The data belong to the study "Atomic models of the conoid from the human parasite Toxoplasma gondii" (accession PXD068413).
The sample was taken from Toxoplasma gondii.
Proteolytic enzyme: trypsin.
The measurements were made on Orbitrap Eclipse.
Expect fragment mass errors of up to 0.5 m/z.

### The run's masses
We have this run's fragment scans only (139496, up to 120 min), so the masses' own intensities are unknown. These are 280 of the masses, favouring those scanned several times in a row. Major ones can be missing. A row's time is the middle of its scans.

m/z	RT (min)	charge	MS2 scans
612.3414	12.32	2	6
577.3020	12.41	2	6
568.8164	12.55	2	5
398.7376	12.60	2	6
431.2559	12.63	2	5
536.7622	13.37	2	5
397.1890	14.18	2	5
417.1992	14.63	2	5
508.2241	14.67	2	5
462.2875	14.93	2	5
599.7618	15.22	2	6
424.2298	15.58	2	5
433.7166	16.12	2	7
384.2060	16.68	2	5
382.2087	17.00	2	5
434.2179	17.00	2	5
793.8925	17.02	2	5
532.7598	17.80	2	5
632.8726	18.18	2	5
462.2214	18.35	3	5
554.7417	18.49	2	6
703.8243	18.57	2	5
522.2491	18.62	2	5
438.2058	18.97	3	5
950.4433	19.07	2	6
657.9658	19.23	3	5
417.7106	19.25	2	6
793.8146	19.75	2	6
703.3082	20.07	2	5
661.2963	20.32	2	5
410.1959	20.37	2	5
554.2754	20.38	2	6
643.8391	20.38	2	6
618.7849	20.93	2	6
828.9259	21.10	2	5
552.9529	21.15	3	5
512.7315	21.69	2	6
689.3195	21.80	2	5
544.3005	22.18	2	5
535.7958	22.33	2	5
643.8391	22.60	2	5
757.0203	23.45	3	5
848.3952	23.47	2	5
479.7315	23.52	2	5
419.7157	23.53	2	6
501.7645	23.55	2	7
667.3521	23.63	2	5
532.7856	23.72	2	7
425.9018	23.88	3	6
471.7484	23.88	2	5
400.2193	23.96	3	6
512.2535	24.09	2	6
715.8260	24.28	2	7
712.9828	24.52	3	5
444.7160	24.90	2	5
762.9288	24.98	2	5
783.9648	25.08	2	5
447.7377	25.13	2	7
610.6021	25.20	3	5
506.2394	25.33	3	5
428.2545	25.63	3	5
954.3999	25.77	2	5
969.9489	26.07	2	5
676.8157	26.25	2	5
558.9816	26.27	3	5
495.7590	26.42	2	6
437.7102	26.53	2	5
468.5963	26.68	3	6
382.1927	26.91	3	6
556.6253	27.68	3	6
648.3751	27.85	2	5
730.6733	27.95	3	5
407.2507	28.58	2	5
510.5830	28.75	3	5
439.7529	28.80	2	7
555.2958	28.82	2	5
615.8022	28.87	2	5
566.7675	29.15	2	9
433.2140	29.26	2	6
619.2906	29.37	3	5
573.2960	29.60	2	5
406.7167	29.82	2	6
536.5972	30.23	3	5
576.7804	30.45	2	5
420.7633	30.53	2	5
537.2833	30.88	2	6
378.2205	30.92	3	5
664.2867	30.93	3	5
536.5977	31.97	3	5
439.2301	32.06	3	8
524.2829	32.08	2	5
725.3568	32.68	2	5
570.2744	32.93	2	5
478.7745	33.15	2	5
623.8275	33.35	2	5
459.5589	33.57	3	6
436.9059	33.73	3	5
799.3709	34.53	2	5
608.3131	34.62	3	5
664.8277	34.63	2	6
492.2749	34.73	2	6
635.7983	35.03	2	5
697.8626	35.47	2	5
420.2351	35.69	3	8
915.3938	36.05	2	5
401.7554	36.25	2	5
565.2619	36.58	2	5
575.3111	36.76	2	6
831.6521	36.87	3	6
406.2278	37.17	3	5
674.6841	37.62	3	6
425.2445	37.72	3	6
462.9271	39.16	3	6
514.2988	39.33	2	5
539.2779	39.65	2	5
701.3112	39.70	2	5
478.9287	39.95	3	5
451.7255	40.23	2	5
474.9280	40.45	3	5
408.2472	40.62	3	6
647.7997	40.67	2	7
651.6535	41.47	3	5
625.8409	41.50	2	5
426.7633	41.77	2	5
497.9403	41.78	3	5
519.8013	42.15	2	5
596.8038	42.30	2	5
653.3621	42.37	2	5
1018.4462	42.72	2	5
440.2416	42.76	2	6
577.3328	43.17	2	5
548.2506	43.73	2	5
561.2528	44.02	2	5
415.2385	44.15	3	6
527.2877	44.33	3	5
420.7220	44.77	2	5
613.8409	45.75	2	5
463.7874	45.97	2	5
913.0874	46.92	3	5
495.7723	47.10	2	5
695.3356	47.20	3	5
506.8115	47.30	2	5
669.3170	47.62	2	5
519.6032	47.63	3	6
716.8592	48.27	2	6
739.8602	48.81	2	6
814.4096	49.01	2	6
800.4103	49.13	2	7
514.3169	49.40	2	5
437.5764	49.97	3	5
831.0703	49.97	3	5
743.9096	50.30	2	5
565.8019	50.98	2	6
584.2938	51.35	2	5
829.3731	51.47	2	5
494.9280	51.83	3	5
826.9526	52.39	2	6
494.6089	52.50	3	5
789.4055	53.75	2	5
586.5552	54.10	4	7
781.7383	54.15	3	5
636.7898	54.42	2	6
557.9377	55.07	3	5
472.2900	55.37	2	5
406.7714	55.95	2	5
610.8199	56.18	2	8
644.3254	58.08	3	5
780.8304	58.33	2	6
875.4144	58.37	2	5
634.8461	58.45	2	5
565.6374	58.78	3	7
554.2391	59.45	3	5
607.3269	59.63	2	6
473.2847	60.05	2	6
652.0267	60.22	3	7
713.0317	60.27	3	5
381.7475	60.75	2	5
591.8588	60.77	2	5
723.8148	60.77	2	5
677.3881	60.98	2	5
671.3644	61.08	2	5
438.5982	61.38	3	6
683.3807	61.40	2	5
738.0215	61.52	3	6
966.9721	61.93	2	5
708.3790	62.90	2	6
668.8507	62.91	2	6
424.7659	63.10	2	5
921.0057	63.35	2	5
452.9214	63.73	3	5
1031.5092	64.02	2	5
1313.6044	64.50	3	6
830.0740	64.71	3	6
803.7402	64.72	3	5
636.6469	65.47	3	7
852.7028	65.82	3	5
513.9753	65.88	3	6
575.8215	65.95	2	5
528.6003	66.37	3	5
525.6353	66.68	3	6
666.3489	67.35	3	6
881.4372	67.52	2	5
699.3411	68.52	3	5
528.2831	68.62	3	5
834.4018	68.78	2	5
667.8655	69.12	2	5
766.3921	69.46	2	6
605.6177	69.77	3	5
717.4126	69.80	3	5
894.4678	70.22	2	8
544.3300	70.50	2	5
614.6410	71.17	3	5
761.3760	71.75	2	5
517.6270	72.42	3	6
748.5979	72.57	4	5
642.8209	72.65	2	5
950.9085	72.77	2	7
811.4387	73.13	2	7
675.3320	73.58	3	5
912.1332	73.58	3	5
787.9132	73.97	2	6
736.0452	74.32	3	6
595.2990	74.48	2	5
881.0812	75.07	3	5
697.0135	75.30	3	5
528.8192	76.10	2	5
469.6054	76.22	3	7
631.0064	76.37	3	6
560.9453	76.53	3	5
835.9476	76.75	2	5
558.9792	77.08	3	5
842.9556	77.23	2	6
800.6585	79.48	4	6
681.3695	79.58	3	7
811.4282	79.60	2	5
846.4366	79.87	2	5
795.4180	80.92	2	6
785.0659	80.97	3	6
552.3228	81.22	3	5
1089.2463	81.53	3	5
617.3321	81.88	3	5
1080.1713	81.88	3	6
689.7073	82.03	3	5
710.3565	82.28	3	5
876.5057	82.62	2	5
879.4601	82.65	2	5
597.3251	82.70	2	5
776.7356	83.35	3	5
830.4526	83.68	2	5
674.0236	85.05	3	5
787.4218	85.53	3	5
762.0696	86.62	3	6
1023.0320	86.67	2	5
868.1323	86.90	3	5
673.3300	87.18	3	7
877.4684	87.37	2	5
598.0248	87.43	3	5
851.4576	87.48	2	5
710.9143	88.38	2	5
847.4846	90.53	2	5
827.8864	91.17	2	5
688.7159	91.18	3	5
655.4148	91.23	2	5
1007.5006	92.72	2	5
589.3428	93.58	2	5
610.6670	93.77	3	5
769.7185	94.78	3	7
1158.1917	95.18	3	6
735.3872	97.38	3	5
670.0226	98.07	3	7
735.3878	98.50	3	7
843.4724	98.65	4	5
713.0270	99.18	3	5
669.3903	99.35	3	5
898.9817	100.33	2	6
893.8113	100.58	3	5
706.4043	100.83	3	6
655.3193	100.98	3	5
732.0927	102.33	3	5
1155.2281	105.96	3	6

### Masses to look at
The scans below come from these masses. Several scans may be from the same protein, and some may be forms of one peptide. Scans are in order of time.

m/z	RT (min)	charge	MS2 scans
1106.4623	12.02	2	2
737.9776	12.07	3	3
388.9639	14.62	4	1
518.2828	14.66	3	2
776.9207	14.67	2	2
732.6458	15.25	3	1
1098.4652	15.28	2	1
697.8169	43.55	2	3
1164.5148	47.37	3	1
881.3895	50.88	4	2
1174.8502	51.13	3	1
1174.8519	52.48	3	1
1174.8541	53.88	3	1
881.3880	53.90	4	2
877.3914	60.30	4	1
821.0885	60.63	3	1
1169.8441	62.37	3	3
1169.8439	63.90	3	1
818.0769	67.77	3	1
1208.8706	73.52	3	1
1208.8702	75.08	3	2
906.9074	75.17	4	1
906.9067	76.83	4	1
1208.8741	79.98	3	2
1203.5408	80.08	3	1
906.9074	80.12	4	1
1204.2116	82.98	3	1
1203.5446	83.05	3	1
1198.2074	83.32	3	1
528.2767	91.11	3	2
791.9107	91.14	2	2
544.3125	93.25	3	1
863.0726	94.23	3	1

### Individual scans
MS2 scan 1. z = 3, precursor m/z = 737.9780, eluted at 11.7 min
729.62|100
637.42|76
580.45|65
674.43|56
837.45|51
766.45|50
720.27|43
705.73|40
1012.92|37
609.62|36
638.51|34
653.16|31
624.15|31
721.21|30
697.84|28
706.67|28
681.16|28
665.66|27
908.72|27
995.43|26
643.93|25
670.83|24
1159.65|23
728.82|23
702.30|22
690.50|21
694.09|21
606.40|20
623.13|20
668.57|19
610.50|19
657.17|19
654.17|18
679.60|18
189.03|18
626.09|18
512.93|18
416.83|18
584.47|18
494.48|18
Marked peaks: 580.45 y6, 637.42 y7, 766.45 y8, 837.45 y9, 908.72 y10, 995.43 y11, 189.03 b2, 729.62 b8, 609.62 b14(2+), 653.16 b15(2+), 643.93 b15-18(2+), 679.60 b16-18(2+), 638.51 y7 isotope
Match: TSGSSGDHVGGAGM[Oxidation]SAAEGSGSSSR 0.90

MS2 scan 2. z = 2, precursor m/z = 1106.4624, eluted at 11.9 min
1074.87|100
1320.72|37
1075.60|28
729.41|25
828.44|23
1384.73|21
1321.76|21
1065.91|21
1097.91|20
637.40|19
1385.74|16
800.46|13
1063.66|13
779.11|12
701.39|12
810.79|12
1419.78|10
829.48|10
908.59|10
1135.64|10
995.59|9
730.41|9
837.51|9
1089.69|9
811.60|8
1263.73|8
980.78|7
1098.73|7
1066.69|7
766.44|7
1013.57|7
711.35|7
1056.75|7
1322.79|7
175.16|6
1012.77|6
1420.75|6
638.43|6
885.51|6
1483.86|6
The same neutral mass as scan 1, in a different charge state and at about the same time. Shared peaks include scan 1's b8, y7, y8, y9, y10 and y11.
Marked peaks: 175.16 y1, 637.40 y7, 766.44 y8, 837.51 y9, 908.59 y10, 995.59 y11, 1384.73 y16, 1483.86 y17, 1012.77 y23(2+), 729.41 b8, 828.44 b9, 885.51 b10, 1013.57 b12, 711.35 b8-18, 701.39 a8, 800.46 a9, 1097.91 precursor-18(2+), 638.43 y7 isotope, 730.41 b8 isotope, 829.48 b9 isotope, 1385.74 y16 isotope
Match: TSGSSGDHVGGAGM[Oxidation]SAAEGSGSSSR 0.99

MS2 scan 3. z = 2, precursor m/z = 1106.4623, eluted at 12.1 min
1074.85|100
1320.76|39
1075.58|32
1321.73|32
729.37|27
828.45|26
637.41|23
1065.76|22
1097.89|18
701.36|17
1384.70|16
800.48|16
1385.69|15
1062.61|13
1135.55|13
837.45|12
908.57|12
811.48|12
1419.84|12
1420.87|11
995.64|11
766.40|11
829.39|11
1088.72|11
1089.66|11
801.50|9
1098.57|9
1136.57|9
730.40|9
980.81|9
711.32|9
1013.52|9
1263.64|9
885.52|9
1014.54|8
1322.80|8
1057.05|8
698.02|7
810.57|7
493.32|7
The same precursor as scan 2 and at about the same time. The peaks in common include scan 2's b9, b10, b12, y7, y8, y9, y10 and y16.
Marked peaks: 493.32 y5, 637.41 y7, 766.40 y8, 837.45 y9, 908.57 y10, 1384.70 y16, 729.37 b8, 828.45 b9, 885.52 b10, 1013.52 b12, 711.32 b8-18, 810.57 b9-18, 701.36 a8, 800.48 a9, 995.64 y11 or b12-18, 1097.89 precursor-18(2+), 730.40 b8 isotope, 829.39 b9 isotope, 1385.69 y16 isotope
Match: TSGSSGDHVGGAGM[Oxidation]SAAEGSGSSSR 0.90

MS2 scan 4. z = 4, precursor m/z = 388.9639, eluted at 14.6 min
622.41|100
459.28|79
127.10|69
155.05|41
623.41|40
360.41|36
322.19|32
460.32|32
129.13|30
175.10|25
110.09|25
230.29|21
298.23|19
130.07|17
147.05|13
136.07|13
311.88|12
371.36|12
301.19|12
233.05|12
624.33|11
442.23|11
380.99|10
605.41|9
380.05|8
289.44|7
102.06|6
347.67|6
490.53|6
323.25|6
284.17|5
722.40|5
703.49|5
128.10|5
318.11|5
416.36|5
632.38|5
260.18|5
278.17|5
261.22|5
Marked peaks: 147.05 y1, 260.18 y2, 703.49 y6, 416.36 y7(2+), 380.99 b3, 722.40 b6, 490.53 b8(2+), 129.13 y1-18, 442.23 y4-18, 605.41 b5-18, 110.09 imm H
Match: HKDELVKENEALK 0.99

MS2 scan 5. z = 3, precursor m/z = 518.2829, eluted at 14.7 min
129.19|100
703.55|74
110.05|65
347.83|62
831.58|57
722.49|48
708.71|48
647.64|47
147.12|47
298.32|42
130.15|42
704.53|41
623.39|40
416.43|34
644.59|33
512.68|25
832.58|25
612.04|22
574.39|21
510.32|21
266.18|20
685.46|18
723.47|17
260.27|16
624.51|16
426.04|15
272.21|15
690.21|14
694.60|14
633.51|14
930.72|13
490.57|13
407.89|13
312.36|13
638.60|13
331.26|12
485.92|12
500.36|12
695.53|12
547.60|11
The same neutral mass as scan 4, in a different charge state and at about the same time. Recurring here: scan 4's b6, b8(2+), y1, y2, y6 and y7(2+).
Marked peaks: 147.12 y1, 260.27 y2, 331.26 y3, 574.39 y5, 703.55 y6, 831.58 y7, 416.43 y7(2+), 930.72 y8, 644.59 y11(2+), 708.71 y12(2+), 266.18 b2, 510.32 b4, 623.39 b5, 312.36 b5(2+), 722.49 b6, 426.04 b7(2+), 490.57 b8(2+), 547.60 b9(2+), 612.04 b10(2+), 647.64 b11(2+), 129.19 y1-18, 685.46 y6-18, 638.60 b11-18(2+), 512.68 precursor-18(3+), 110.05 imm H, 624.51 b5 isotope, 704.53 y6 isotope, 723.47 b6 isotope
Match: HKDELVKENEALK 0.99

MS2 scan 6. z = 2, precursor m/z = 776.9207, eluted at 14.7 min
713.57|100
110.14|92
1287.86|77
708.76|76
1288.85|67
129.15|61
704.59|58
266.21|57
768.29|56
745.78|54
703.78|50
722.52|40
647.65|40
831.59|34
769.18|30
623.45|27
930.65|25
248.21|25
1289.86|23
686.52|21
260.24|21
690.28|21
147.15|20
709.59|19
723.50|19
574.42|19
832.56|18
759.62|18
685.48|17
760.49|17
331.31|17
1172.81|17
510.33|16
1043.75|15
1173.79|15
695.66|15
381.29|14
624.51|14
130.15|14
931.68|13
Same neutral mass as scan 5, at another charge and at about the same time. The peaks in common include that scan's b11(2+), y1, y2, y3, y5, y7, y8 and y12(2+).
Marked peaks: 147.15 y1, 260.24 y2, 331.31 y3, 574.42 y5, 831.59 y7, 930.65 y8, 1043.75 y9, 1172.81 y10, 1287.86 y11, 708.76 y12(2+), 266.21 b2, 381.29 b3, 510.33 b4, 623.45 b5, 722.52 b6, 647.65 b11(2+), 129.15 y1-18, 685.48 y6-18, 686.52 y6-17, 248.21 b2-18, 703.78 y6 or b12(2+), 768.29 precursor-18(2+), 624.51 b5 isotope, 723.50 b6 isotope, 931.68 y8 isotope, 1173.79 y10 isotope, 1288.85 y11 isotope
Match: HKDELVKENEALK 0.99

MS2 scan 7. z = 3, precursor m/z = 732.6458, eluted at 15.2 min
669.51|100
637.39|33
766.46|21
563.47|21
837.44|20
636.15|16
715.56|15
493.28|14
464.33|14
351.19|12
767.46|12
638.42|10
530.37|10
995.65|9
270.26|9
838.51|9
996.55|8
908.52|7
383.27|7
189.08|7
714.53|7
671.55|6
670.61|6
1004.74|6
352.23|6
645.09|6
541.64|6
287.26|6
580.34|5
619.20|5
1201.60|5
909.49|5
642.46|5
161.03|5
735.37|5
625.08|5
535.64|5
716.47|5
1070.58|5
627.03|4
Against scan 3, the neutral mass is about 15.99 Da lighter. The peaks in common include that scan's y5, y7, y8, y9 and y10.
Marked peaks: 493.28 y5, 580.34 y6, 637.39 y7, 766.46 y8, 837.44 y9, 908.52 y10, 1004.74 y23(2+), 189.08 b2, 1070.58 b13, 1201.60 b14, 636.15 b15-18(2+), 671.55 b16-18(2+), 995.65 y11 or y23-18(2+), 638.42 y7 isotope, 767.46 y8 isotope, 838.51 y9 isotope, 909.49 y10 isotope
Match: TSGSSGDHVGGAGMSAAEGSGSSSR 0.90

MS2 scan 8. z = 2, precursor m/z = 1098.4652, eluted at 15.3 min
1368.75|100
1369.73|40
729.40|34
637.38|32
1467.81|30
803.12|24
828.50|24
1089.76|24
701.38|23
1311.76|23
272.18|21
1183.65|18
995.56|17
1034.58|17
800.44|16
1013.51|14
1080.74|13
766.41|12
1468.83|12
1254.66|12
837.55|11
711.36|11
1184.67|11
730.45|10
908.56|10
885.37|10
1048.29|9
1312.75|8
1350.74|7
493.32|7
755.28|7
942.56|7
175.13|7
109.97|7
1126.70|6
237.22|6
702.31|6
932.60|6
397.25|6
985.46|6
The same neutral mass as scan 7, in a different charge state and at about the same time. Shared peaks include that scan's y5, y7, y8, y9 and y10.
Marked peaks: 175.13 y1, 493.32 y5, 637.38 y7, 766.41 y8, 837.55 y9, 908.56 y10, 995.56 y11, 1126.70 y12, 1183.65 y13, 1254.66 y14, 1311.76 y15, 1368.75 y16, 1467.81 y17, 803.12 y18(2+), 932.60 y21(2+), 1048.29 y24(2+), 729.40 b8, 828.50 b9, 885.37 b10, 942.56 b11, 1013.51 b12, 1350.74 y16-18, 711.36 b8-18, 701.38 a8, 800.44 a9, 985.46 a12, 1089.76 precursor-18(2+), 730.45 b8 isotope, 1184.67 y13 isotope, 1312.75 y15 isotope, 1369.73 y16 isotope, 1468.83 y17 isotope
Match: TSGSSGDHVGGAGMSAAEGSGSSSR 0.99

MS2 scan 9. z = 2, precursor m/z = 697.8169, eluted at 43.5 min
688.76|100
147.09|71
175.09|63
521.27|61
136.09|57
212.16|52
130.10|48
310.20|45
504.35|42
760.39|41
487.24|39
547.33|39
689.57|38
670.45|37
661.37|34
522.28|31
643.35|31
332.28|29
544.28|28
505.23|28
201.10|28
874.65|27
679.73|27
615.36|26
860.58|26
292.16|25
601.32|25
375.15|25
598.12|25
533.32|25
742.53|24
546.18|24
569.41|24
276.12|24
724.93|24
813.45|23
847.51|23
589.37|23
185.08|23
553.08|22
Marked peaks: 147.09 y1, 310.20 y2, 521.27 y4, 505.23 b4, 661.37 b6, 760.39 b7, 130.10 y1-17, 292.16 y2-18, 487.24 b4-18, 544.28 b5-18, 643.35 b6-18, 201.10 a2, 688.76 precursor-18(2+), 136.09 imm Y
Match: EVEM[Oxidation]GVVNPNYQ 0.99

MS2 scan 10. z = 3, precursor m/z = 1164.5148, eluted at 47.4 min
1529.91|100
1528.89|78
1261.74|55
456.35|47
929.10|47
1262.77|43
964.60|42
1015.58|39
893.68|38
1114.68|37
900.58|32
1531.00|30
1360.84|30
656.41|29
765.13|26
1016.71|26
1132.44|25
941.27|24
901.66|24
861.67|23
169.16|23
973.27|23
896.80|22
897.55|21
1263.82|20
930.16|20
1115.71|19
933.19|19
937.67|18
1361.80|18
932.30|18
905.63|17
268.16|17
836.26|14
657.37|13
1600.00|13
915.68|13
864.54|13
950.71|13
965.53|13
Marked peaks: 456.35 y4, 656.41 y6, 900.58 y8, 1015.58 y9, 1114.68 y10, 1261.74 y11, 1360.84 y12, 1528.89 y14, 765.13 y14(2+), 1600.00 y15, 836.26 y16(2+), 864.54 y17(2+), 169.16 b2-18, 657.37 y6 isotope, 901.66 y8 isotope, 1016.71 y9 isotope, 1115.71 y10 isotope, 1262.77 y11 isotope, 1361.80 y12 isotope
Match: Q[Deamidated]GTGYMVGHHTMSSTMGGAAPAVFVDEDAEPSPR 0.40

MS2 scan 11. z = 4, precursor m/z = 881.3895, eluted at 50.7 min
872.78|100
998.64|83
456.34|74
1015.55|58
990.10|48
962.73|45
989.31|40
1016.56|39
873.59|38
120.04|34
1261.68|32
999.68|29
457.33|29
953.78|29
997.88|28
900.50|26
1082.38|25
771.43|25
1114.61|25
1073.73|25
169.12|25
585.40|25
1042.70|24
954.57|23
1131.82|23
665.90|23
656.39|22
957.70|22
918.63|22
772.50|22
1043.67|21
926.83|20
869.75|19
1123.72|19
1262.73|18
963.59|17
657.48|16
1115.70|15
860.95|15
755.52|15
Marked peaks: 456.34 y4, 585.40 y5, 656.39 y6, 771.43 y7, 900.50 y8, 1015.55 y9, 1114.61 y10, 1261.68 y11, 926.83 b18(2+), 962.73 b19(2+), 997.88 b20(2+), 665.90 b20(3+), 1082.38 b22(2+), 1131.82 b23(2+), 957.70 y19-18(2+), 169.12 b2-17, 120.04 imm F, 457.33 y4 isotope, 1016.56 y9 isotope, 1115.70 y10 isotope, 1262.73 y11 isotope
Match: QGTGYM[Oxidation]VGHHTMSSTM[Oxidation]GGAAPAVFVDEDAEPSPR 0.30; QGTGYM[Oxidation]VGHHTM[Oxidation]SSTMGGAAPAVFVDEDAEPSPR 0.30; QGTGYMVGHHTM[Oxidation]SSTM[Oxidation]GGAAPAVFVDEDAEPSPR 0.25
The doubt is over which residue is modified.

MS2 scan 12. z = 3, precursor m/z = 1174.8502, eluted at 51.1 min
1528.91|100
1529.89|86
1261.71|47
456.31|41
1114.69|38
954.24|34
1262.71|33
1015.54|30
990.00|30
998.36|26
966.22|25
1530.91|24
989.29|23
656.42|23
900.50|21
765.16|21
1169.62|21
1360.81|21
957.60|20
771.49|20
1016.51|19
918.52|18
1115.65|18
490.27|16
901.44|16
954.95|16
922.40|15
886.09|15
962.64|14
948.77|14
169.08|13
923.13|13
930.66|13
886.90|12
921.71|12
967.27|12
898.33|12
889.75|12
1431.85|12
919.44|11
Marked peaks: 456.31 y4, 656.42 y6, 771.49 y7, 900.50 y8, 1015.54 y9, 1114.69 y10, 1261.71 y11, 1360.81 y12, 1431.85 y13, 1528.91 y14, 765.16 y14(2+), 1169.62 y23(2+), 898.33 b17(2+), 962.64 b19(2+), 998.36 b20(2+), 169.08 b2-17, 490.27 b5-17, 889.75 b17-18(2+), 989.29 b20-18(2+), 1016.51 y9 isotope, 1115.65 y10 isotope, 1262.71 y11 isotope, 1529.89 y14 isotope
Match: QGTGYM[Oxidation]VGHHTM[Oxidation]SSTMGGAAPAVFVDEDAEPSPR 0.40; QGTGYM[Oxidation]VGHHTMSSTM[Oxidation]GGAAPAVFVDEDAEPSPR 0.35; QGTGYMVGHHTM[Oxidation]SSTM[Oxidation]GGAAPAVFVDEDAEPSPR 0.15
The doubt is over which residue is modified.

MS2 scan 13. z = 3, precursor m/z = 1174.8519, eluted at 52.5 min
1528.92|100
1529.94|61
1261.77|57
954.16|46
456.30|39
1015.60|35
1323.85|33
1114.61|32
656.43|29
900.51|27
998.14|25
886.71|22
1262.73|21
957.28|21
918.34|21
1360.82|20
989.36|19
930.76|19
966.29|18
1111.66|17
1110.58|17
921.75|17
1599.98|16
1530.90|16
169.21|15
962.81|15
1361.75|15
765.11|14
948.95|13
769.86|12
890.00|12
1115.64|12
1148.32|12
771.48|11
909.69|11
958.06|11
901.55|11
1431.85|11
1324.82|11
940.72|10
Marked peaks: 456.30 y4, 656.43 y6, 771.48 y7, 900.51 y8, 1015.60 y9, 1114.61 y10, 1261.77 y11, 1360.82 y12, 1431.85 y13, 1528.92 y14, 765.11 y14(2+), 1599.98 y15, 962.81 b19(2+), 998.14 b20(2+), 169.21 b2-17, 901.55 y8 isotope, 1115.64 y10 isotope, 1262.73 y11 isotope, 1361.75 y12 isotope, 1529.94 y14 isotope
Match: QGTGYM[Oxidation]VGHHTMSSTM[Oxidation]GGAAPAVFVDEDAEPSPR 0.40; QGTGYM[Oxidation]VGHHTM[Oxidation]SSTMGGAAPAVFVDEDAEPSPR 0.35; QGTGYMVGHHTM[Oxidation]SSTM[Oxidation]GGAAPAVFVDEDAEPSPR 0.15
The doubt is over which residue is modified.

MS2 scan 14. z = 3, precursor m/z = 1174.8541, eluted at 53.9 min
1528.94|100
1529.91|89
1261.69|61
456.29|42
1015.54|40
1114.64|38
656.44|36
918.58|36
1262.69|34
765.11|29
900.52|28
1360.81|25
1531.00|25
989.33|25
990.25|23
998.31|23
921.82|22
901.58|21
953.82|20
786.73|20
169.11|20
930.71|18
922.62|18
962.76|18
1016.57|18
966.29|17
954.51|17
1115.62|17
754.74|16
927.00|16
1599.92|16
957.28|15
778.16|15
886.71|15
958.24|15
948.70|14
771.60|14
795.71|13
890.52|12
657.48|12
Marked peaks: 456.29 y4, 656.44 y6, 771.60 y7, 900.52 y8, 1015.54 y9, 1114.64 y10, 1261.69 y11, 1360.81 y12, 1528.94 y14, 765.11 y14(2+), 1599.92 y15, 927.00 b18(2+), 962.76 b19(2+), 998.31 b20(2+), 754.74 b23(3+), 169.11 b2-17, 657.48 y6 isotope, 901.58 y8 isotope, 1016.57 y9 isotope, 1115.62 y10 isotope, 1262.69 y11 isotope, 1529.91 y14 isotope
Match: QGTGYM[Oxidation]VGHHTMSSTM[Oxidation]GGAAPAVFVDEDAEPSPR 0.40; QGTGYM[Oxidation]VGHHTM[Oxidation]SSTMGGAAPAVFVDEDAEPSPR 0.35; QGTGYMVGHHTM[Oxidation]SSTM[Oxidation]GGAAPAVFVDEDAEPSPR 0.10
The doubt is over which residue is modified.

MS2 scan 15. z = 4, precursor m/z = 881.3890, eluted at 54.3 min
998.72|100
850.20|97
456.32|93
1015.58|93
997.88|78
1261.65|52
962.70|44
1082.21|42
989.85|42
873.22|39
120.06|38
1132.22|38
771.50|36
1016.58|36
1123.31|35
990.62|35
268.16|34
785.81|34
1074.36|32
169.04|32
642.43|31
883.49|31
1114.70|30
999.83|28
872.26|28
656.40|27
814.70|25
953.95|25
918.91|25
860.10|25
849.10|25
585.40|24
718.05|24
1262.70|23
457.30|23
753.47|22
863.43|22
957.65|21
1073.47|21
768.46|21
Marked peaks: 456.32 y4, 585.40 y5, 656.40 y6, 771.50 y7, 1015.58 y9, 1114.70 y10, 1261.65 y11, 962.70 b19(2+), 642.43 b19(3+), 997.88 b20(2+), 1082.21 b22(2+), 753.47 y7-18, 957.65 y19-18(2+), 120.06 imm F, 457.30 y4 isotope, 1016.58 y9 isotope, 1262.70 y11 isotope
Match: QGTGYMVGHHTM[Oxidation]SSTM[Oxidation]GGAAPAVFVDEDAEPSPR 0.30; QGTGYM[Oxidation]VGHHTM[Oxidation]SSTMGGAAPAVFVDEDAEPSPR 0.30; QGTGYM[Oxidation]VGHHTMSSTM[Oxidation]GGAAPAVFVDEDAEPSPR 0.30
The doubt is over which residue is modified.

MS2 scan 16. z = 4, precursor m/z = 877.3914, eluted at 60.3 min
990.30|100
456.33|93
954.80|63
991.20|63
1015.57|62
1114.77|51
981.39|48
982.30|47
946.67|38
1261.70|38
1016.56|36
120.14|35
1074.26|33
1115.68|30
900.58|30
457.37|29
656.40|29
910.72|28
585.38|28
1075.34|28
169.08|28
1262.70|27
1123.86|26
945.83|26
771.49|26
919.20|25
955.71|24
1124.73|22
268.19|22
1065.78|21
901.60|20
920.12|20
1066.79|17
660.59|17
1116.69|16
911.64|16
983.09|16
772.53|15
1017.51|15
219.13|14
Marked peaks: 456.33 y4, 585.38 y5, 656.40 y6, 771.49 y7, 900.58 y8, 1015.57 y9, 1261.70 y11, 954.80 b19(2+), 990.30 b20(2+), 660.59 b20(3+), 1074.26 b22(2+), 1123.86 b23(2+), 169.08 b2-17, 919.20 b18(2+) or y27(3+), 1114.77 y10 or b23-18(2+), 120.14 imm F, 457.37 y4 isotope, 772.53 y7 isotope, 901.60 y8 isotope, 1016.56 y9 isotope, 1262.70 y11 isotope
Match: QGTGYM[Oxidation]VGHHTMSSTMGGAAPAVFVDEDAEPSPR 0.35; QGTGYMVGHHTM[Oxidation]SSTMGGAAPAVFVDEDAEPSPR 0.25; QGTGYMVGHHTMSSTM[Oxidation]GGAAPAVFVDEDAEPSPR 0.25
The doubt is over which residue is modified.

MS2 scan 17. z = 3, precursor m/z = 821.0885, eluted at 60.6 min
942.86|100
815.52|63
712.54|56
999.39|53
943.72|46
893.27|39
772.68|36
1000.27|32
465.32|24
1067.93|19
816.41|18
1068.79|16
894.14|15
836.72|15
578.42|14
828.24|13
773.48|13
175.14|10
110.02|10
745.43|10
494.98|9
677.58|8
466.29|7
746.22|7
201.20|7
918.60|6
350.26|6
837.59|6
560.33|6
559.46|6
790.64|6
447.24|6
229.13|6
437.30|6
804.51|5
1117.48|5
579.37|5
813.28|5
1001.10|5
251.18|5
Marked peaks: 175.14 y1, 494.98 y8(2+), 559.46 y9(2+), 772.68 y13(2+), 893.27 y15(2+), 942.86 y16(2+), 999.39 y17(2+), 1067.93 y18(2+), 745.43 y19(3+), 229.13 b2, 465.32 b4, 578.42 b5, 677.58 b6, 790.64 b7, 918.60 b8, 447.24 b4-18, 560.33 b5-18, 201.20 a2, 836.72 b15(2+) or y14(2+), 815.52 precursor-18(3+), 110.02 imm H, 466.29 b4 isotope, 579.37 b5 isotope
Match: EVVHIVLQPLSEEPTRPC[Carbamidomethyl]SDR 0.99

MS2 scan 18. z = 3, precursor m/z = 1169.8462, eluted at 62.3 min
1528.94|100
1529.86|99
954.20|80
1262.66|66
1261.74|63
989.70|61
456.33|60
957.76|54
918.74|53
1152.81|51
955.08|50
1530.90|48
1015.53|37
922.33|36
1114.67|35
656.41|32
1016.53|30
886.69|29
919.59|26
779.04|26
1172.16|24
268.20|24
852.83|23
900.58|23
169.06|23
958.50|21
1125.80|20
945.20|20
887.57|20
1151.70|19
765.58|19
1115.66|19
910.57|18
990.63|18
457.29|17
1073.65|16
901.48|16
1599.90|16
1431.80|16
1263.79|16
Marked peaks: 456.33 y4, 656.41 y6, 900.58 y8, 1015.53 y9, 1114.67 y10, 1261.74 y11, 1431.80 y13, 1528.94 y14, 1599.90 y15, 958.50 y19(2+), 1152.81 y23-18(2+), 910.57 b18-18(2+), 457.29 y4 isotope, 901.48 y8 isotope, 1016.53 y9 isotope, 1115.66 y10 isotope, 1529.86 y14 isotope
Match: Q[Deamidated]GTGYM[Oxidation]VGHHTMSSTMGGAAPAVFVDEDAEPSPR 0.35; Q[Deamidated]GTGYMVGHHTM[Oxidation]SSTMGGAAPAVFVDEDAEPSPR 0.20; Q[Deamidated]GTGYMVGHHTMSSTM[Oxidation]GGAAPAVFVDEDAEPSPR 0.05; QGTGYMVGHHTMSSTM[Oxidation]GGAAPAVFVDEDAEPSPR selected as M+1 0.05

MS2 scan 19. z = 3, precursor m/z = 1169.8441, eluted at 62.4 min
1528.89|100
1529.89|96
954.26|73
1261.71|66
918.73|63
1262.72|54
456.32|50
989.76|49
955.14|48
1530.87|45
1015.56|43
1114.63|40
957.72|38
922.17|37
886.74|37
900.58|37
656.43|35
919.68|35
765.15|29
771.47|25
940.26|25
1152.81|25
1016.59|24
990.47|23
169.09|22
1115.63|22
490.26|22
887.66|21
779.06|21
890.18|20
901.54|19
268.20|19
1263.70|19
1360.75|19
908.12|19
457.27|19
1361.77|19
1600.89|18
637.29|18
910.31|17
Marked peaks: 456.32 y4, 656.43 y6, 771.47 y7, 900.58 y8, 1015.56 y9, 1114.63 y10, 1261.71 y11, 1360.75 y12, 1528.89 y14, 765.15 y14(2+), 954.26 b19(2+), 989.76 b20(2+), 1152.81 y23-18(2+), 169.09 b2-17, 490.26 b5-17, 637.29 b6-17, 910.31 b18-18(2+) or b18-17(2+), 918.73 b18(2+) or y27(3+), 457.27 y4 isotope, 901.54 y8 isotope, 1016.59 y9 isotope, 1115.63 y10 isotope, 1262.72 y11 isotope, 1361.77 y12 isotope, 1529.89 y14 isotope
Match: QGTGYM[Oxidation]VGHHTMSSTMGGAAPAVFVDEDAEPSPR selected as M+1 0.70; Q[Deamidated]GTGYMVGHHTMSSTM[Oxidation]GGAAPAVFVDEDAEPSPR 0.05; QGTGYMVGHHTMSSTM[Oxidation]GGAAPAVFVDEDAEPSPR selected as M+1 0.05; QGTGYMVGHHTM[Oxidation]SSTMGGAAPAVFVDEDAEPSPR selected as M+1 0.05

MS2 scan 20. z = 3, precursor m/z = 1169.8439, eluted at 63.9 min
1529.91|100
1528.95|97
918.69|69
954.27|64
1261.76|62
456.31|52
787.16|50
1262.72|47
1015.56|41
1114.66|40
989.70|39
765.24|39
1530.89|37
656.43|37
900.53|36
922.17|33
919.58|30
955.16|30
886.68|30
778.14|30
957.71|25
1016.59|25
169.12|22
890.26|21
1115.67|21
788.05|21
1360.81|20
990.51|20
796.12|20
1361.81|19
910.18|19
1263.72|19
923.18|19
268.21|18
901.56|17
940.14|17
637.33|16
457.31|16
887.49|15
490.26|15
Marked peaks: 456.31 y4, 656.43 y6, 900.53 y8, 1015.56 y9, 1114.66 y10, 1261.76 y11, 1360.81 y12, 1528.95 y14, 765.24 y14(2+), 890.26 b17(2+), 954.27 b19(2+), 169.12 b2-17, 490.26 b5-17, 637.33 b6-17, 910.18 b18-18(2+), 918.69 b18(2+) or y27(3+), 457.31 y4 isotope, 901.56 y8 isotope, 1016.59 y9 isotope, 1115.67 y10 isotope, 1262.72 y11 isotope, 1361.81 y12 isotope, 1529.91 y14 isotope
Match: QGTGYM[Oxidation]VGHHTMSSTMGGAAPAVFVDEDAEPSPR selected as M+1 0.70; QGTGYMVGHHTM[Oxidation]SSTMGGAAPAVFVDEDAEPSPR selected as M+1 0.05; QGTGYMVGHHTMSSTM[Oxidation]GGAAPAVFVDEDAEPSPR selected as M+1 0.05; Q[Deamidated]GTGYMVGHHTM[Oxidation]SSTMGGAAPAVFVDEDAEPSPR 0.05

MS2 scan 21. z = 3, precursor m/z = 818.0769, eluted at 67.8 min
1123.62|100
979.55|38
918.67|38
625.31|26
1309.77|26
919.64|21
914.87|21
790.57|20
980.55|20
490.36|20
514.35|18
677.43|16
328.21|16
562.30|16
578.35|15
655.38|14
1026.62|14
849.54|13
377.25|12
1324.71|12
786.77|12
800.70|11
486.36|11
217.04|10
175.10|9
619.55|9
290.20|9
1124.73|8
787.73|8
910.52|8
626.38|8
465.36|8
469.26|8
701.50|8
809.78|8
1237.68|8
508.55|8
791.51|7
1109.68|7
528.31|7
Against scan 17, this peptide measures about 9.03 Da lighter. The peaks in common include that scan's b4, b5, b6, b7, b8 and y1. Moved by the same mass, divided by the ion's charge: that scan's y8(2+) to 490.36.
Marked peaks: 175.10 y1, 290.20 y2, 377.25 y3, 528.31 y4, 625.31 y5, 979.55 y8, 490.36 y8(2+), 1237.68 y10, 619.55 y10(2+), 1324.71 y11, 328.21 b3, 465.36 b4, 578.35 b5, 677.43 b6, 790.57 b7, 918.67 b8, 508.55 b9(2+), 914.87 b16(2+), 626.38 y5 isotope, 791.51 b7 isotope, 919.64 b8 isotope, 980.55 y8 isotope
Match: EVVHIVLQPLSEEPTRPC[Trioxidation]SDR 0.85

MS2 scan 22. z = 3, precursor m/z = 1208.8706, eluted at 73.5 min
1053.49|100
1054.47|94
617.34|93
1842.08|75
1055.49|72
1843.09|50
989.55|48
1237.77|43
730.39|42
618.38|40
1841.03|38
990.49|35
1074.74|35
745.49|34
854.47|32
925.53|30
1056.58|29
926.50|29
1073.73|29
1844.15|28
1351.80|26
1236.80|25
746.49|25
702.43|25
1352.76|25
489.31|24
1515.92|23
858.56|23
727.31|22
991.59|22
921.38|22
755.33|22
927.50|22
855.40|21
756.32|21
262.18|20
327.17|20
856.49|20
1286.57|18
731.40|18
Marked peaks: 262.18 y2, 489.31 y4, 617.34 y5, 745.49 y6, 858.56 y7, 1073.73 y9, 1236.80 y10, 1351.80 y11, 1841.03 y15, 921.38 y15(2+), 755.33 b7-18, 854.47 b8-18, 925.53 b9-18, 1053.49 b10-18, 618.38 y5 isotope, 1352.76 y11 isotope
Match: M[Oxidation]GSM[Oxidation]GNYVAQPEGGMEIPTQYDYSQLQQQVSR 0.40; MGSM[Oxidation]GNYVAQPEGGM[Oxidation]EIPTQYDYSQLQQQVSR 0.25; M[Oxidation]GSMGNYVAQPEGGM[Oxidation]EIPTQYDYSQLQQQVSR 0.20
The doubt is over which residue is modified.

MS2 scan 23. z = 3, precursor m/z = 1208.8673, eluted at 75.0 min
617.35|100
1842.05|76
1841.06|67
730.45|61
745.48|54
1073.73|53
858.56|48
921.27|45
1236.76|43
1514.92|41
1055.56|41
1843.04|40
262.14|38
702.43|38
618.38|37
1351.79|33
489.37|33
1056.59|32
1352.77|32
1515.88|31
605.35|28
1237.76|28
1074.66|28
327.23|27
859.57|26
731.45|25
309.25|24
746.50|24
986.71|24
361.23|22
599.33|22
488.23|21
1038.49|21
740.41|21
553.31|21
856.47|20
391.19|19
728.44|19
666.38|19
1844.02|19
Marked peaks: 262.14 y2, 361.23 y3, 489.37 y4, 617.35 y5, 309.25 y5(2+), 745.48 y6, 858.56 y7, 986.71 y8, 1073.73 y9, 1236.76 y10, 1351.79 y11, 1514.92 y12, 1841.06 y15, 921.27 y15(2+), 856.47 b8, 1055.56 b10, 728.44 y6-17, 740.41 b7-17, 1038.49 b10-17, 618.38 y5 isotope, 746.50 y6 isotope, 859.57 y7 isotope, 1056.59 b10 isotope, 1074.66 y9 isotope, 1237.76 y10 isotope, 1352.77 y11 isotope, 1515.88 y12 isotope, 1842.05 y15 isotope
Match: MGSM[Oxidation]GNYVAQPEGGM[Oxidation]EIPTQYDYSQLQQQVSR 0.65; M[Oxidation]GSMGNYVAQPEGGM[Oxidation]EIPTQYDYSQLQQQVSR 0.25
The doubt is over which residue is modified.

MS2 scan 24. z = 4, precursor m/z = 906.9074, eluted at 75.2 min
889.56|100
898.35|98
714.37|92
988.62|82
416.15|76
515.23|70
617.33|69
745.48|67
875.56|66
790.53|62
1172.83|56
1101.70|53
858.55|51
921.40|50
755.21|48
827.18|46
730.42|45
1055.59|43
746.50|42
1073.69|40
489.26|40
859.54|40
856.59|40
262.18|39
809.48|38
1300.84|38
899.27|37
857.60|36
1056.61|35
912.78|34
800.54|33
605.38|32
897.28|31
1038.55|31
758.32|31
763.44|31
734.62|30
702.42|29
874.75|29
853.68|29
Marked peaks: 262.18 y2, 489.26 y4, 617.33 y5, 745.48 y6, 858.55 y7, 1073.69 y9, 1172.83 y20(2+), 856.59 b8, 1055.59 b10, 746.50 y6 isotope, 1056.61 b10 isotope
Match: MGSM[Oxidation]GNYVAQPEGGM[Oxidation]EIPTQYDYSQLQQQVSR 0.40; M[Oxidation]GSMGNYVAQPEGGM[Oxidation]EIPTQYDYSQLQQQVSR 0.40; M[Oxidation]GSM[Oxidation]GNYVAQPEGGMEIPTQYDYSQLQQQVSR 0.10
The doubt is over which residue is modified.

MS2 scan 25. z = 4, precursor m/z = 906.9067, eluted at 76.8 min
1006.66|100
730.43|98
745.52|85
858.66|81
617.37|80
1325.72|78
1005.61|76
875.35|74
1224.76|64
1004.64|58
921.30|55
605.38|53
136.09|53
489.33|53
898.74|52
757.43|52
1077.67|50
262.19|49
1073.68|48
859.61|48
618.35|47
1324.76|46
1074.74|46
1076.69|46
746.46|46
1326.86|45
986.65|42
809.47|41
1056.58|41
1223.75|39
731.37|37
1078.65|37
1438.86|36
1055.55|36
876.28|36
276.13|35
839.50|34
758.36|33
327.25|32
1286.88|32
Marked peaks: 262.19 y2, 489.33 y4, 617.37 y5, 745.52 y6, 858.66 y7, 986.65 y8, 1073.68 y9, 921.30 y15(2+), 276.13 b3, 757.43 b7, 1055.55 b10, 136.09 imm Y, 746.46 y6 isotope, 758.36 b7 isotope, 859.61 y7 isotope
Match: MGSM[Oxidation]GNYVAQPEGGM[Oxidation]EIPTQYDYSQLQQQVSR 0.55; M[Oxidation]GSMGNYVAQPEGGM[Oxidation]EIPTQYDYSQLQQQVSR 0.30
The doubt is over which residue is modified.

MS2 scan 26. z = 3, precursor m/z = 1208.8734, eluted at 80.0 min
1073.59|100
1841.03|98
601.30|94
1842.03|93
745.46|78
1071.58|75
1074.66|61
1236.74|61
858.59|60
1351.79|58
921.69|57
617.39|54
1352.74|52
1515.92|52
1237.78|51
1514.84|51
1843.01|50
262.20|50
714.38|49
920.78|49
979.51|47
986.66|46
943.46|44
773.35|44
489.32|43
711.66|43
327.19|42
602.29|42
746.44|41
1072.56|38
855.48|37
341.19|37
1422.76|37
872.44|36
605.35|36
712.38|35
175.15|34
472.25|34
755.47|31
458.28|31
Marked peaks: 175.15 y1, 262.20 y2, 489.32 y4, 617.39 y5, 745.46 y6, 858.59 y7, 986.66 y8, 1073.59 y9, 1236.74 y10, 1351.79 y11, 1514.84 y12, 1841.03 y15, 773.35 b7, 872.44 b8, 943.46 b9, 1071.58 b10, 746.44 y6 isotope, 1072.56 b10 isotope, 1074.66 y9 isotope, 1237.78 y10 isotope, 1352.74 y11 isotope, 1515.92 y12 isotope, 1842.03 y15 isotope
Match: M[Oxidation]GSM[Oxidation]GNYVAQPEGGMEIPTQYDYSQLQQQVSR 0.99

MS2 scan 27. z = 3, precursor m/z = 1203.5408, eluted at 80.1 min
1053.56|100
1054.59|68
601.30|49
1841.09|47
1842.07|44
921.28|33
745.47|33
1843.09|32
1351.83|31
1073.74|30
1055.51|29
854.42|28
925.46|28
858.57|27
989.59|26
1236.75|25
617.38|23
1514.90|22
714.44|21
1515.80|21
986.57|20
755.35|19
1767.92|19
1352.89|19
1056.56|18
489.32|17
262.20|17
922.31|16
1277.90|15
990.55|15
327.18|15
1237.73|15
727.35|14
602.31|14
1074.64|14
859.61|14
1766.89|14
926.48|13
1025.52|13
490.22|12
Relative to scan 26, the neutral mass is about 16.00 Da lighter. Recurring here: scan 26's y6, y7, y8, y9, y10, y11, y12 and y15.
Marked peaks: 262.20 y2, 489.32 y4, 617.38 y5, 745.47 y6, 858.57 y7, 986.57 y8, 1073.74 y9, 1236.75 y10, 1351.83 y11, 1514.90 y12, 1841.09 y15, 921.28 y15(2+), 1277.90 y22(2+), 727.35 y6-18, 859.61 y7 isotope, 1074.64 y9 isotope, 1237.73 y10 isotope, 1352.89 y11 isotope, 1515.80 y12 isotope, 1842.07 y15 isotope
Match: MGSM[Oxidation]GNYVAQPEGGMEIPTQYDYSQLQQQVSR 0.60; M[Oxidation]GSMGNYVAQPEGGMEIPTQYDYSQLQQQVSR 0.25
The doubt is over which residue is modified.

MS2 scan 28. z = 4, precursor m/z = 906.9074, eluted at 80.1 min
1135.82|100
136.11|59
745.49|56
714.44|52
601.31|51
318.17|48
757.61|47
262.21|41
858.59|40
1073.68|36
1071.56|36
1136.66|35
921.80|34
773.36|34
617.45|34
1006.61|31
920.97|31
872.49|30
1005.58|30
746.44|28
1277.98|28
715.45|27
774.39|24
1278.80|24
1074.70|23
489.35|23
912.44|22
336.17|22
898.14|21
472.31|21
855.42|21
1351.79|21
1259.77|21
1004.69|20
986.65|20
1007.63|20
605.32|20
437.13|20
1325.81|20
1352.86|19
Same neutral mass as scan 26, at another charge and at about the same time. Shared peaks include that scan's y2, y4, y5, y6, y7, y8, y9 and y11.
Marked peaks: 262.21 y2, 489.35 y4, 617.45 y5, 745.49 y6, 858.59 y7, 986.65 y8, 1073.68 y9, 1351.79 y11, 920.97 y15(2+), 1277.98 y22(2+), 773.36 b7, 1071.56 b10, 855.42 b8-17, 472.31 y4-17 or b9(2+), 872.49 b8 or y14(2+), 136.11 imm Y, 746.44 y6 isotope, 1074.70 y9 isotope, 1352.86 y11 isotope
Match: M[Oxidation]GSM[Oxidation]GNYVAQPEGGMEIPTQYDYSQLQQQVSR 0.75; MGSM[Oxidation]GNYVAQPEGGM[Oxidation]EIPTQYDYSQLQQQVSR 0.05; M[Oxidation]GSMGNYVAQPEGGM[Oxidation]EIPTQYDYSQLQQQVSR 0.05
The doubt is over which residue is modified.

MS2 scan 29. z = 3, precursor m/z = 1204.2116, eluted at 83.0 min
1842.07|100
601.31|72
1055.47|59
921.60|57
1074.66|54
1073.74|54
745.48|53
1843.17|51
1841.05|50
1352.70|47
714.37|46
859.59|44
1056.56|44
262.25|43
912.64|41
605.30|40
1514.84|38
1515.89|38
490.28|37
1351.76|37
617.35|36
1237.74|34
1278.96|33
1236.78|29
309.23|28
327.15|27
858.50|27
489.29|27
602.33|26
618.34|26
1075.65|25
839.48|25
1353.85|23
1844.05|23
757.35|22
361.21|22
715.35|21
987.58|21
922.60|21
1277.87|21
Marked peaks: 262.25 y2, 361.21 y3, 489.29 y4, 617.35 y5, 309.23 y5(2+), 745.48 y6, 858.50 y7, 1073.74 y9, 1236.78 y10, 1351.76 y11, 1514.84 y12, 1841.05 y15, 1277.87 y22(2+), 757.35 b7, 1055.47 b10, 839.48 b8-17, 1056.56 b10 isotope, 1515.89 y12 isotope
Match: MGSM[Oxidation]GNYVAQPEGGMEIPTQYDYSQLQQQVSR selected as M+2 0.60; M[Oxidation]GSMGNYVAQPEGGMEIPTQYDYSQLQQQVSR selected as M+2 0.30
The doubt is over which residue is modified.

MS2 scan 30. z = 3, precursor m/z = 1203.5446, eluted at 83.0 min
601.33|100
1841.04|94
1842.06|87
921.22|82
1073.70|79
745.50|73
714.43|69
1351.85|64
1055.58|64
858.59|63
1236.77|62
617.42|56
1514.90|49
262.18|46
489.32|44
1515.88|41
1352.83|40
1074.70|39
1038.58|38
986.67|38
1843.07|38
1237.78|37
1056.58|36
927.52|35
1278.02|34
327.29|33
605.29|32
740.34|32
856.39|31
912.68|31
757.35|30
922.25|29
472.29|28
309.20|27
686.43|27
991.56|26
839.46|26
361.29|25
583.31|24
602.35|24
Compared with scan 26, the neutral mass is about 15.99 Da lighter. Recurring here: scan 26's y6, y7, y8, y9, y10, y11, y12 and y15. Moved by the same mass: that scan's b7 to 757.35, b8 to 856.39, b9 to 927.52, b10 to 1055.58.
Marked peaks: 262.18 y2, 361.29 y3, 489.32 y4, 617.42 y5, 309.20 y5(2+), 745.50 y6, 858.59 y7, 986.67 y8, 1073.70 y9, 1236.77 y10, 1351.85 y11, 1514.90 y12, 1841.04 y15, 921.22 y15(2+), 1278.02 y22(2+), 757.35 b7, 856.39 b8, 927.52 b9, 1055.58 b10, 472.29 y4-17, 740.34 b7-17, 839.46 b8-17, 1056.58 b10 isotope, 1074.70 y9 isotope, 1237.78 y10 isotope, 1352.83 y11 isotope, 1515.88 y12 isotope, 1842.06 y15 isotope
Match: MGSM[Oxidation]GNYVAQPEGGMEIPTQYDYSQLQQQVSR 0.55; M[Oxidation]GSMGNYVAQPEGGMEIPTQYDYSQLQQQVSR 0.40
The doubt is over which residue is modified.

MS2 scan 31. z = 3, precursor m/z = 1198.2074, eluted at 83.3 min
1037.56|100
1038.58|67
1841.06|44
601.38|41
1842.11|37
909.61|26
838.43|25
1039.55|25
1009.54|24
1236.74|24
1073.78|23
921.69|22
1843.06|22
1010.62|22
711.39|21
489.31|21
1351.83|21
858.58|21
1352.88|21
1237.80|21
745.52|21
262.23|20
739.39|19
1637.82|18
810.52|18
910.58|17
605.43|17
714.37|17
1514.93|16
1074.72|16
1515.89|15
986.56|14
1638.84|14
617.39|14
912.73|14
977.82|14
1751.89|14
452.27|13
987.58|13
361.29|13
Compared with scan 26, this peptide measures about 32.00 Da lighter. The peaks in common include that scan's y6, y7, y8, y9, y10, y11, y12 and y15.
Marked peaks: 262.23 y2, 361.29 y3, 489.31 y4, 617.39 y5, 745.52 y6, 858.58 y7, 986.56 y8, 1073.78 y9, 1236.74 y10, 1351.83 y11, 1514.93 y12, 1841.06 y15, 977.82 y16(2+), 1074.72 y9 isotope, 1237.80 y10 isotope, 1352.88 y11 isotope, 1515.89 y12 isotope, 1842.11 y15 isotope
Match: MGSMGNYVAQPEGGMEIPTQYDYSQLQQQVSR 0.90

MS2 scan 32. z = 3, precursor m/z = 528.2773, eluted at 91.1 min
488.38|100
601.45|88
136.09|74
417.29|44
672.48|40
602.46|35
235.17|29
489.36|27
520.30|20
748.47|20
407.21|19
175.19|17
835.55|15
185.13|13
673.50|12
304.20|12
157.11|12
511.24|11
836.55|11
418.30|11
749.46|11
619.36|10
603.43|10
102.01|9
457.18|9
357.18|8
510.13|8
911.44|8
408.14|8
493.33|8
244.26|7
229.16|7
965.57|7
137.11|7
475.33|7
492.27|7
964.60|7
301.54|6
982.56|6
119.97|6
Marked peaks: 175.19 y1, 304.20 y2, 417.29 y3, 488.38 y4, 601.45 y5, 301.54 y5(2+), 672.48 y6, 835.55 y7, 964.60 y8, 407.21 b3, 520.30 b4, 619.36 b5, 748.47 b6, 911.44 b7, 982.56 b8, 157.11 y1-18, 965.57 b8-17, 136.09 imm Y, 489.36 y4 isotope, 602.46 y5 isotope, 673.50 y6 isotope, 749.46 b6 isotope
Match: YDQLVEYALALER 0.99

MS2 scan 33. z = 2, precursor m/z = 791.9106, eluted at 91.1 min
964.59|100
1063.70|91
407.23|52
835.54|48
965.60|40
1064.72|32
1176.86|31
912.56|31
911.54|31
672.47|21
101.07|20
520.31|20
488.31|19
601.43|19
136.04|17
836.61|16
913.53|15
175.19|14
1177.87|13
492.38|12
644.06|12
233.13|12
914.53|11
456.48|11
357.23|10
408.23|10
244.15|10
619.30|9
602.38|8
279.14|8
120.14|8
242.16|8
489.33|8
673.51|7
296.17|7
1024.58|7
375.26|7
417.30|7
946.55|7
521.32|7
The same neutral mass as scan 32, in a different charge state and at about the same time. Shared peaks include that scan's b7, y1, y3, y4, y5, y6, y7 and y8.
Marked peaks: 175.19 y1, 417.30 y3, 488.31 y4, 601.43 y5, 672.47 y6, 835.54 y7, 964.59 y8, 1063.70 y9, 1176.86 y10, 279.14 b2, 407.23 b3, 520.31 b4, 619.30 b5, 911.54 b7, 946.55 y8-18, 644.06 y11-18(2+), 492.38 a4, 408.23 b3 isotope, 489.33 y4 isotope, 521.32 b4 isotope, 673.51 y6 isotope, 836.61 y7 isotope, 965.60 y8 isotope, 1064.72 y9 isotope, 1177.87 y10 isotope
Match: YDQLVEYALALER 0.99

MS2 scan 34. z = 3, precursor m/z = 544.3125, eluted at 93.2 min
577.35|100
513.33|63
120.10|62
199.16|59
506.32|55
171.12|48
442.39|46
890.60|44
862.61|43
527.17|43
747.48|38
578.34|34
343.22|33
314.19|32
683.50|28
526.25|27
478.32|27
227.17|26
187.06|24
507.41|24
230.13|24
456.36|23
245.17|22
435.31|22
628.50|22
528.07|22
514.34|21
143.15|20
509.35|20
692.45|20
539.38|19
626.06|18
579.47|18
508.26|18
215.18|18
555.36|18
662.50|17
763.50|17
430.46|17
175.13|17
Marked peaks: 175.13 y1, 435.31 y3, 506.32 y4, 577.35 y5, 747.48 y7, 862.61 y8, 227.17 b2, 314.19 b3, 456.36 b5, 555.36 b6, 199.16 a2, 507.41 y4 isotope, 578.34 y5 isotope
Match: ILSAAVTLDGLAAM[Oxidation]LR 0.99

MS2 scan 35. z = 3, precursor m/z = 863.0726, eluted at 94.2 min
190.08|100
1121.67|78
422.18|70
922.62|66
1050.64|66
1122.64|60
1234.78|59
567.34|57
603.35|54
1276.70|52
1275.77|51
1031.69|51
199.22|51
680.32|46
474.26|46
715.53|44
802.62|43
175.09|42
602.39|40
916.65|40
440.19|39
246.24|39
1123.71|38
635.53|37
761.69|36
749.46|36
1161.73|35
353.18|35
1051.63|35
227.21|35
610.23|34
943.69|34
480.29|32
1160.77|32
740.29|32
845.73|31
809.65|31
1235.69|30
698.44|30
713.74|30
Marked peaks: 175.09 y1, 480.29 y4, 567.34 y5, 680.32 y6, 922.62 y8, 1050.64 y9, 1121.67 y10, 1234.78 y11, 190.08 b1, 353.18 b2, 440.19 b3, 610.23 b5, 1051.63 y9 isotope, 1122.64 y10 isotope, 1235.69 y11 isotope
Match: [Acetyl]-M[Oxidation]YSLGVEGDETLLAQNQLSMSSR 0.99

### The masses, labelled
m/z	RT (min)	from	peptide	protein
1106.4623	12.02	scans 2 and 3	TSGSSGDHVGGAGM[Oxidation]SAAEGSGSSSR	MSP (Major sperm protein) domain-containing protein (A0A125YLG8)
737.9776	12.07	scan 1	TSGSSGDHVGGAGM[Oxidation]SAAEGSGSSSR	MSP (Major sperm protein) domain-containing protein (A0A125YLG8)
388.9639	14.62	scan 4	HKDELVKENEALK	MSP (Major sperm protein) domain-containing protein (A0A125YLG8)
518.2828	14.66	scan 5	HKDELVKENEALK	MSP (Major sperm protein) domain-containing protein (A0A125YLG8)
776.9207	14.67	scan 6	HKDELVKENEALK	MSP (Major sperm protein) domain-containing protein (A0A125YLG8)
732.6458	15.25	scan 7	TSGSSGDHVGGAGMSAAEGSGSSSR	MSP (Major sperm protein) domain-containing protein (A0A125YLG8)
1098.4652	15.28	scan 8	TSGSSGDHVGGAGMSAAEGSGSSSR	MSP (Major sperm protein) domain-containing protein (A0A125YLG8)
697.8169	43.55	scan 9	EVEM[Oxidation]GVVNPNYQ	Multi-pass transmembrane protein (A0A125YRY4)
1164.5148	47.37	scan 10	Q[Deamidated]GTGYMVGHHTMSSTMGGAAPAVFVDEDAEPSPR (only a guess)	Multi-pass transmembrane protein (A0A125YRY4), if the peptide is right
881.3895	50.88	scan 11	QGTGYM[Oxidation]VGHHTMSSTM[Oxidation]GGAAPAVFVDEDAEPSPR (site uncertain)	Multi-pass transmembrane protein (A0A125YRY4)
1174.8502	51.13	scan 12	QGTGYM[Oxidation]VGHHTM[Oxidation]SSTMGGAAPAVFVDEDAEPSPR (site uncertain)	Multi-pass transmembrane protein (A0A125YRY4)
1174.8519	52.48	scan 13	QGTGYM[Oxidation]VGHHTMSSTM[Oxidation]GGAAPAVFVDEDAEPSPR (site uncertain)	Multi-pass transmembrane protein (A0A125YRY4)
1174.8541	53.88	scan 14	QGTGYM[Oxidation]VGHHTMSSTM[Oxidation]GGAAPAVFVDEDAEPSPR (site uncertain)	Multi-pass transmembrane protein (A0A125YRY4)
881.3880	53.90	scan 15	QGTGYMVGHHTM[Oxidation]SSTM[Oxidation]GGAAPAVFVDEDAEPSPR (site uncertain)	Multi-pass transmembrane protein (A0A125YRY4)
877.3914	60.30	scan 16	QGTGYM[Oxidation]VGHHTMSSTMGGAAPAVFVDEDAEPSPR (site uncertain)	Multi-pass transmembrane protein (A0A125YRY4)
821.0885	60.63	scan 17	EVVHIVLQPLSEEPTRPC[Carbamidomethyl]SDR	MSP (Major sperm protein) domain-containing protein (A0A125YLG8)
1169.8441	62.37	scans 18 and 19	QGTGYM[Oxidation]VGHHTMSSTMGGAAPAVFVDEDAEPSPR selected as M+1 (modification uncertain)	Multi-pass transmembrane protein (A0A125YRY4)
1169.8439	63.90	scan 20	QGTGYM[Oxidation]VGHHTMSSTMGGAAPAVFVDEDAEPSPR selected as M+1 (modification uncertain)	Multi-pass transmembrane protein (A0A125YRY4)
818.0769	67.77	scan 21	EVVHIVLQPLSEEPTRPC[Trioxidation]SDR	MSP (Major sperm protein) domain-containing protein (A0A125YLG8)
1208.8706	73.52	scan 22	M[Oxidation]GSM[Oxidation]GNYVAQPEGGMEIPTQYDYSQLQQQVSR (site uncertain)	Multi-pass transmembrane protein (A0A125YRY4)
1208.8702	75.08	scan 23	MGSM[Oxidation]GNYVAQPEGGM[Oxidation]EIPTQYDYSQLQQQVSR (site uncertain)	Multi-pass transmembrane protein (A0A125YRY4)
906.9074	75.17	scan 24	MGSM[Oxidation]GNYVAQPEGGM[Oxidation]EIPTQYDYSQLQQQVSR (site uncertain)	Multi-pass transmembrane protein (A0A125YRY4)
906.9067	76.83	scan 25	MGSM[Oxidation]GNYVAQPEGGM[Oxidation]EIPTQYDYSQLQQQVSR (site uncertain)	Multi-pass transmembrane protein (A0A125YRY4)
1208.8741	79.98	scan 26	M[Oxidation]GSM[Oxidation]GNYVAQPEGGMEIPTQYDYSQLQQQVSR	Multi-pass transmembrane protein (A0A125YRY4)
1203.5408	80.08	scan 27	MGSM[Oxidation]GNYVAQPEGGMEIPTQYDYSQLQQQVSR (site uncertain)	Multi-pass transmembrane protein (A0A125YRY4)
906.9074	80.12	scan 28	M[Oxidation]GSM[Oxidation]GNYVAQPEGGMEIPTQYDYSQLQQQVSR (site uncertain)	Multi-pass transmembrane protein (A0A125YRY4)
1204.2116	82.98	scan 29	MGSM[Oxidation]GNYVAQPEGGMEIPTQYDYSQLQQQVSR selected as M+2 (site uncertain)	Multi-pass transmembrane protein (A0A125YRY4)
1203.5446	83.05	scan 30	MGSM[Oxidation]GNYVAQPEGGMEIPTQYDYSQLQQQVSR (site uncertain)	Multi-pass transmembrane protein (A0A125YRY4)
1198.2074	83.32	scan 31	MGSMGNYVAQPEGGMEIPTQYDYSQLQQQVSR	Multi-pass transmembrane protein (A0A125YRY4)
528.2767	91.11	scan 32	YDQLVEYALALER	MSP (Major sperm protein) domain-containing protein (A0A125YLG8)
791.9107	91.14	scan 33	YDQLVEYALALER	MSP (Major sperm protein) domain-containing protein (A0A125YLG8)
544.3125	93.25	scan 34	ILSAAVTLDGLAAM[Oxidation]LR	Multi-pass transmembrane protein (A0A125YRY4)
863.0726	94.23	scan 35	[Acetyl]-M[Oxidation]YSLGVEGDETLLAQNQLSMSSR	Multi-pass transmembrane protein (A0A125YRY4)

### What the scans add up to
- Scans 1, 2, 3, 4, 5, 6, 7, 8, 17, 21, 32 and 33: 4 peptides of MSP (Major sperm protein) domain-containing protein (TGME49_318160, A0A125YLG8). These scans cover residues 65-85, 123-147 and 169-194 of its 239 residues.
- Scans 9, 11, 12, 13, 14, 15, 16, 19, 20, 22, 23, 24, 25, 26, 27, 28, 29, 30, 31, 34 and 35: 5 peptides of Multi-pass transmembrane protein (TGME49_219270, A0A125YRY4). These scans cover residues 1-57, 153-168 and 346-389 of its 389 residues. Scans 10 and 18 may belong here too.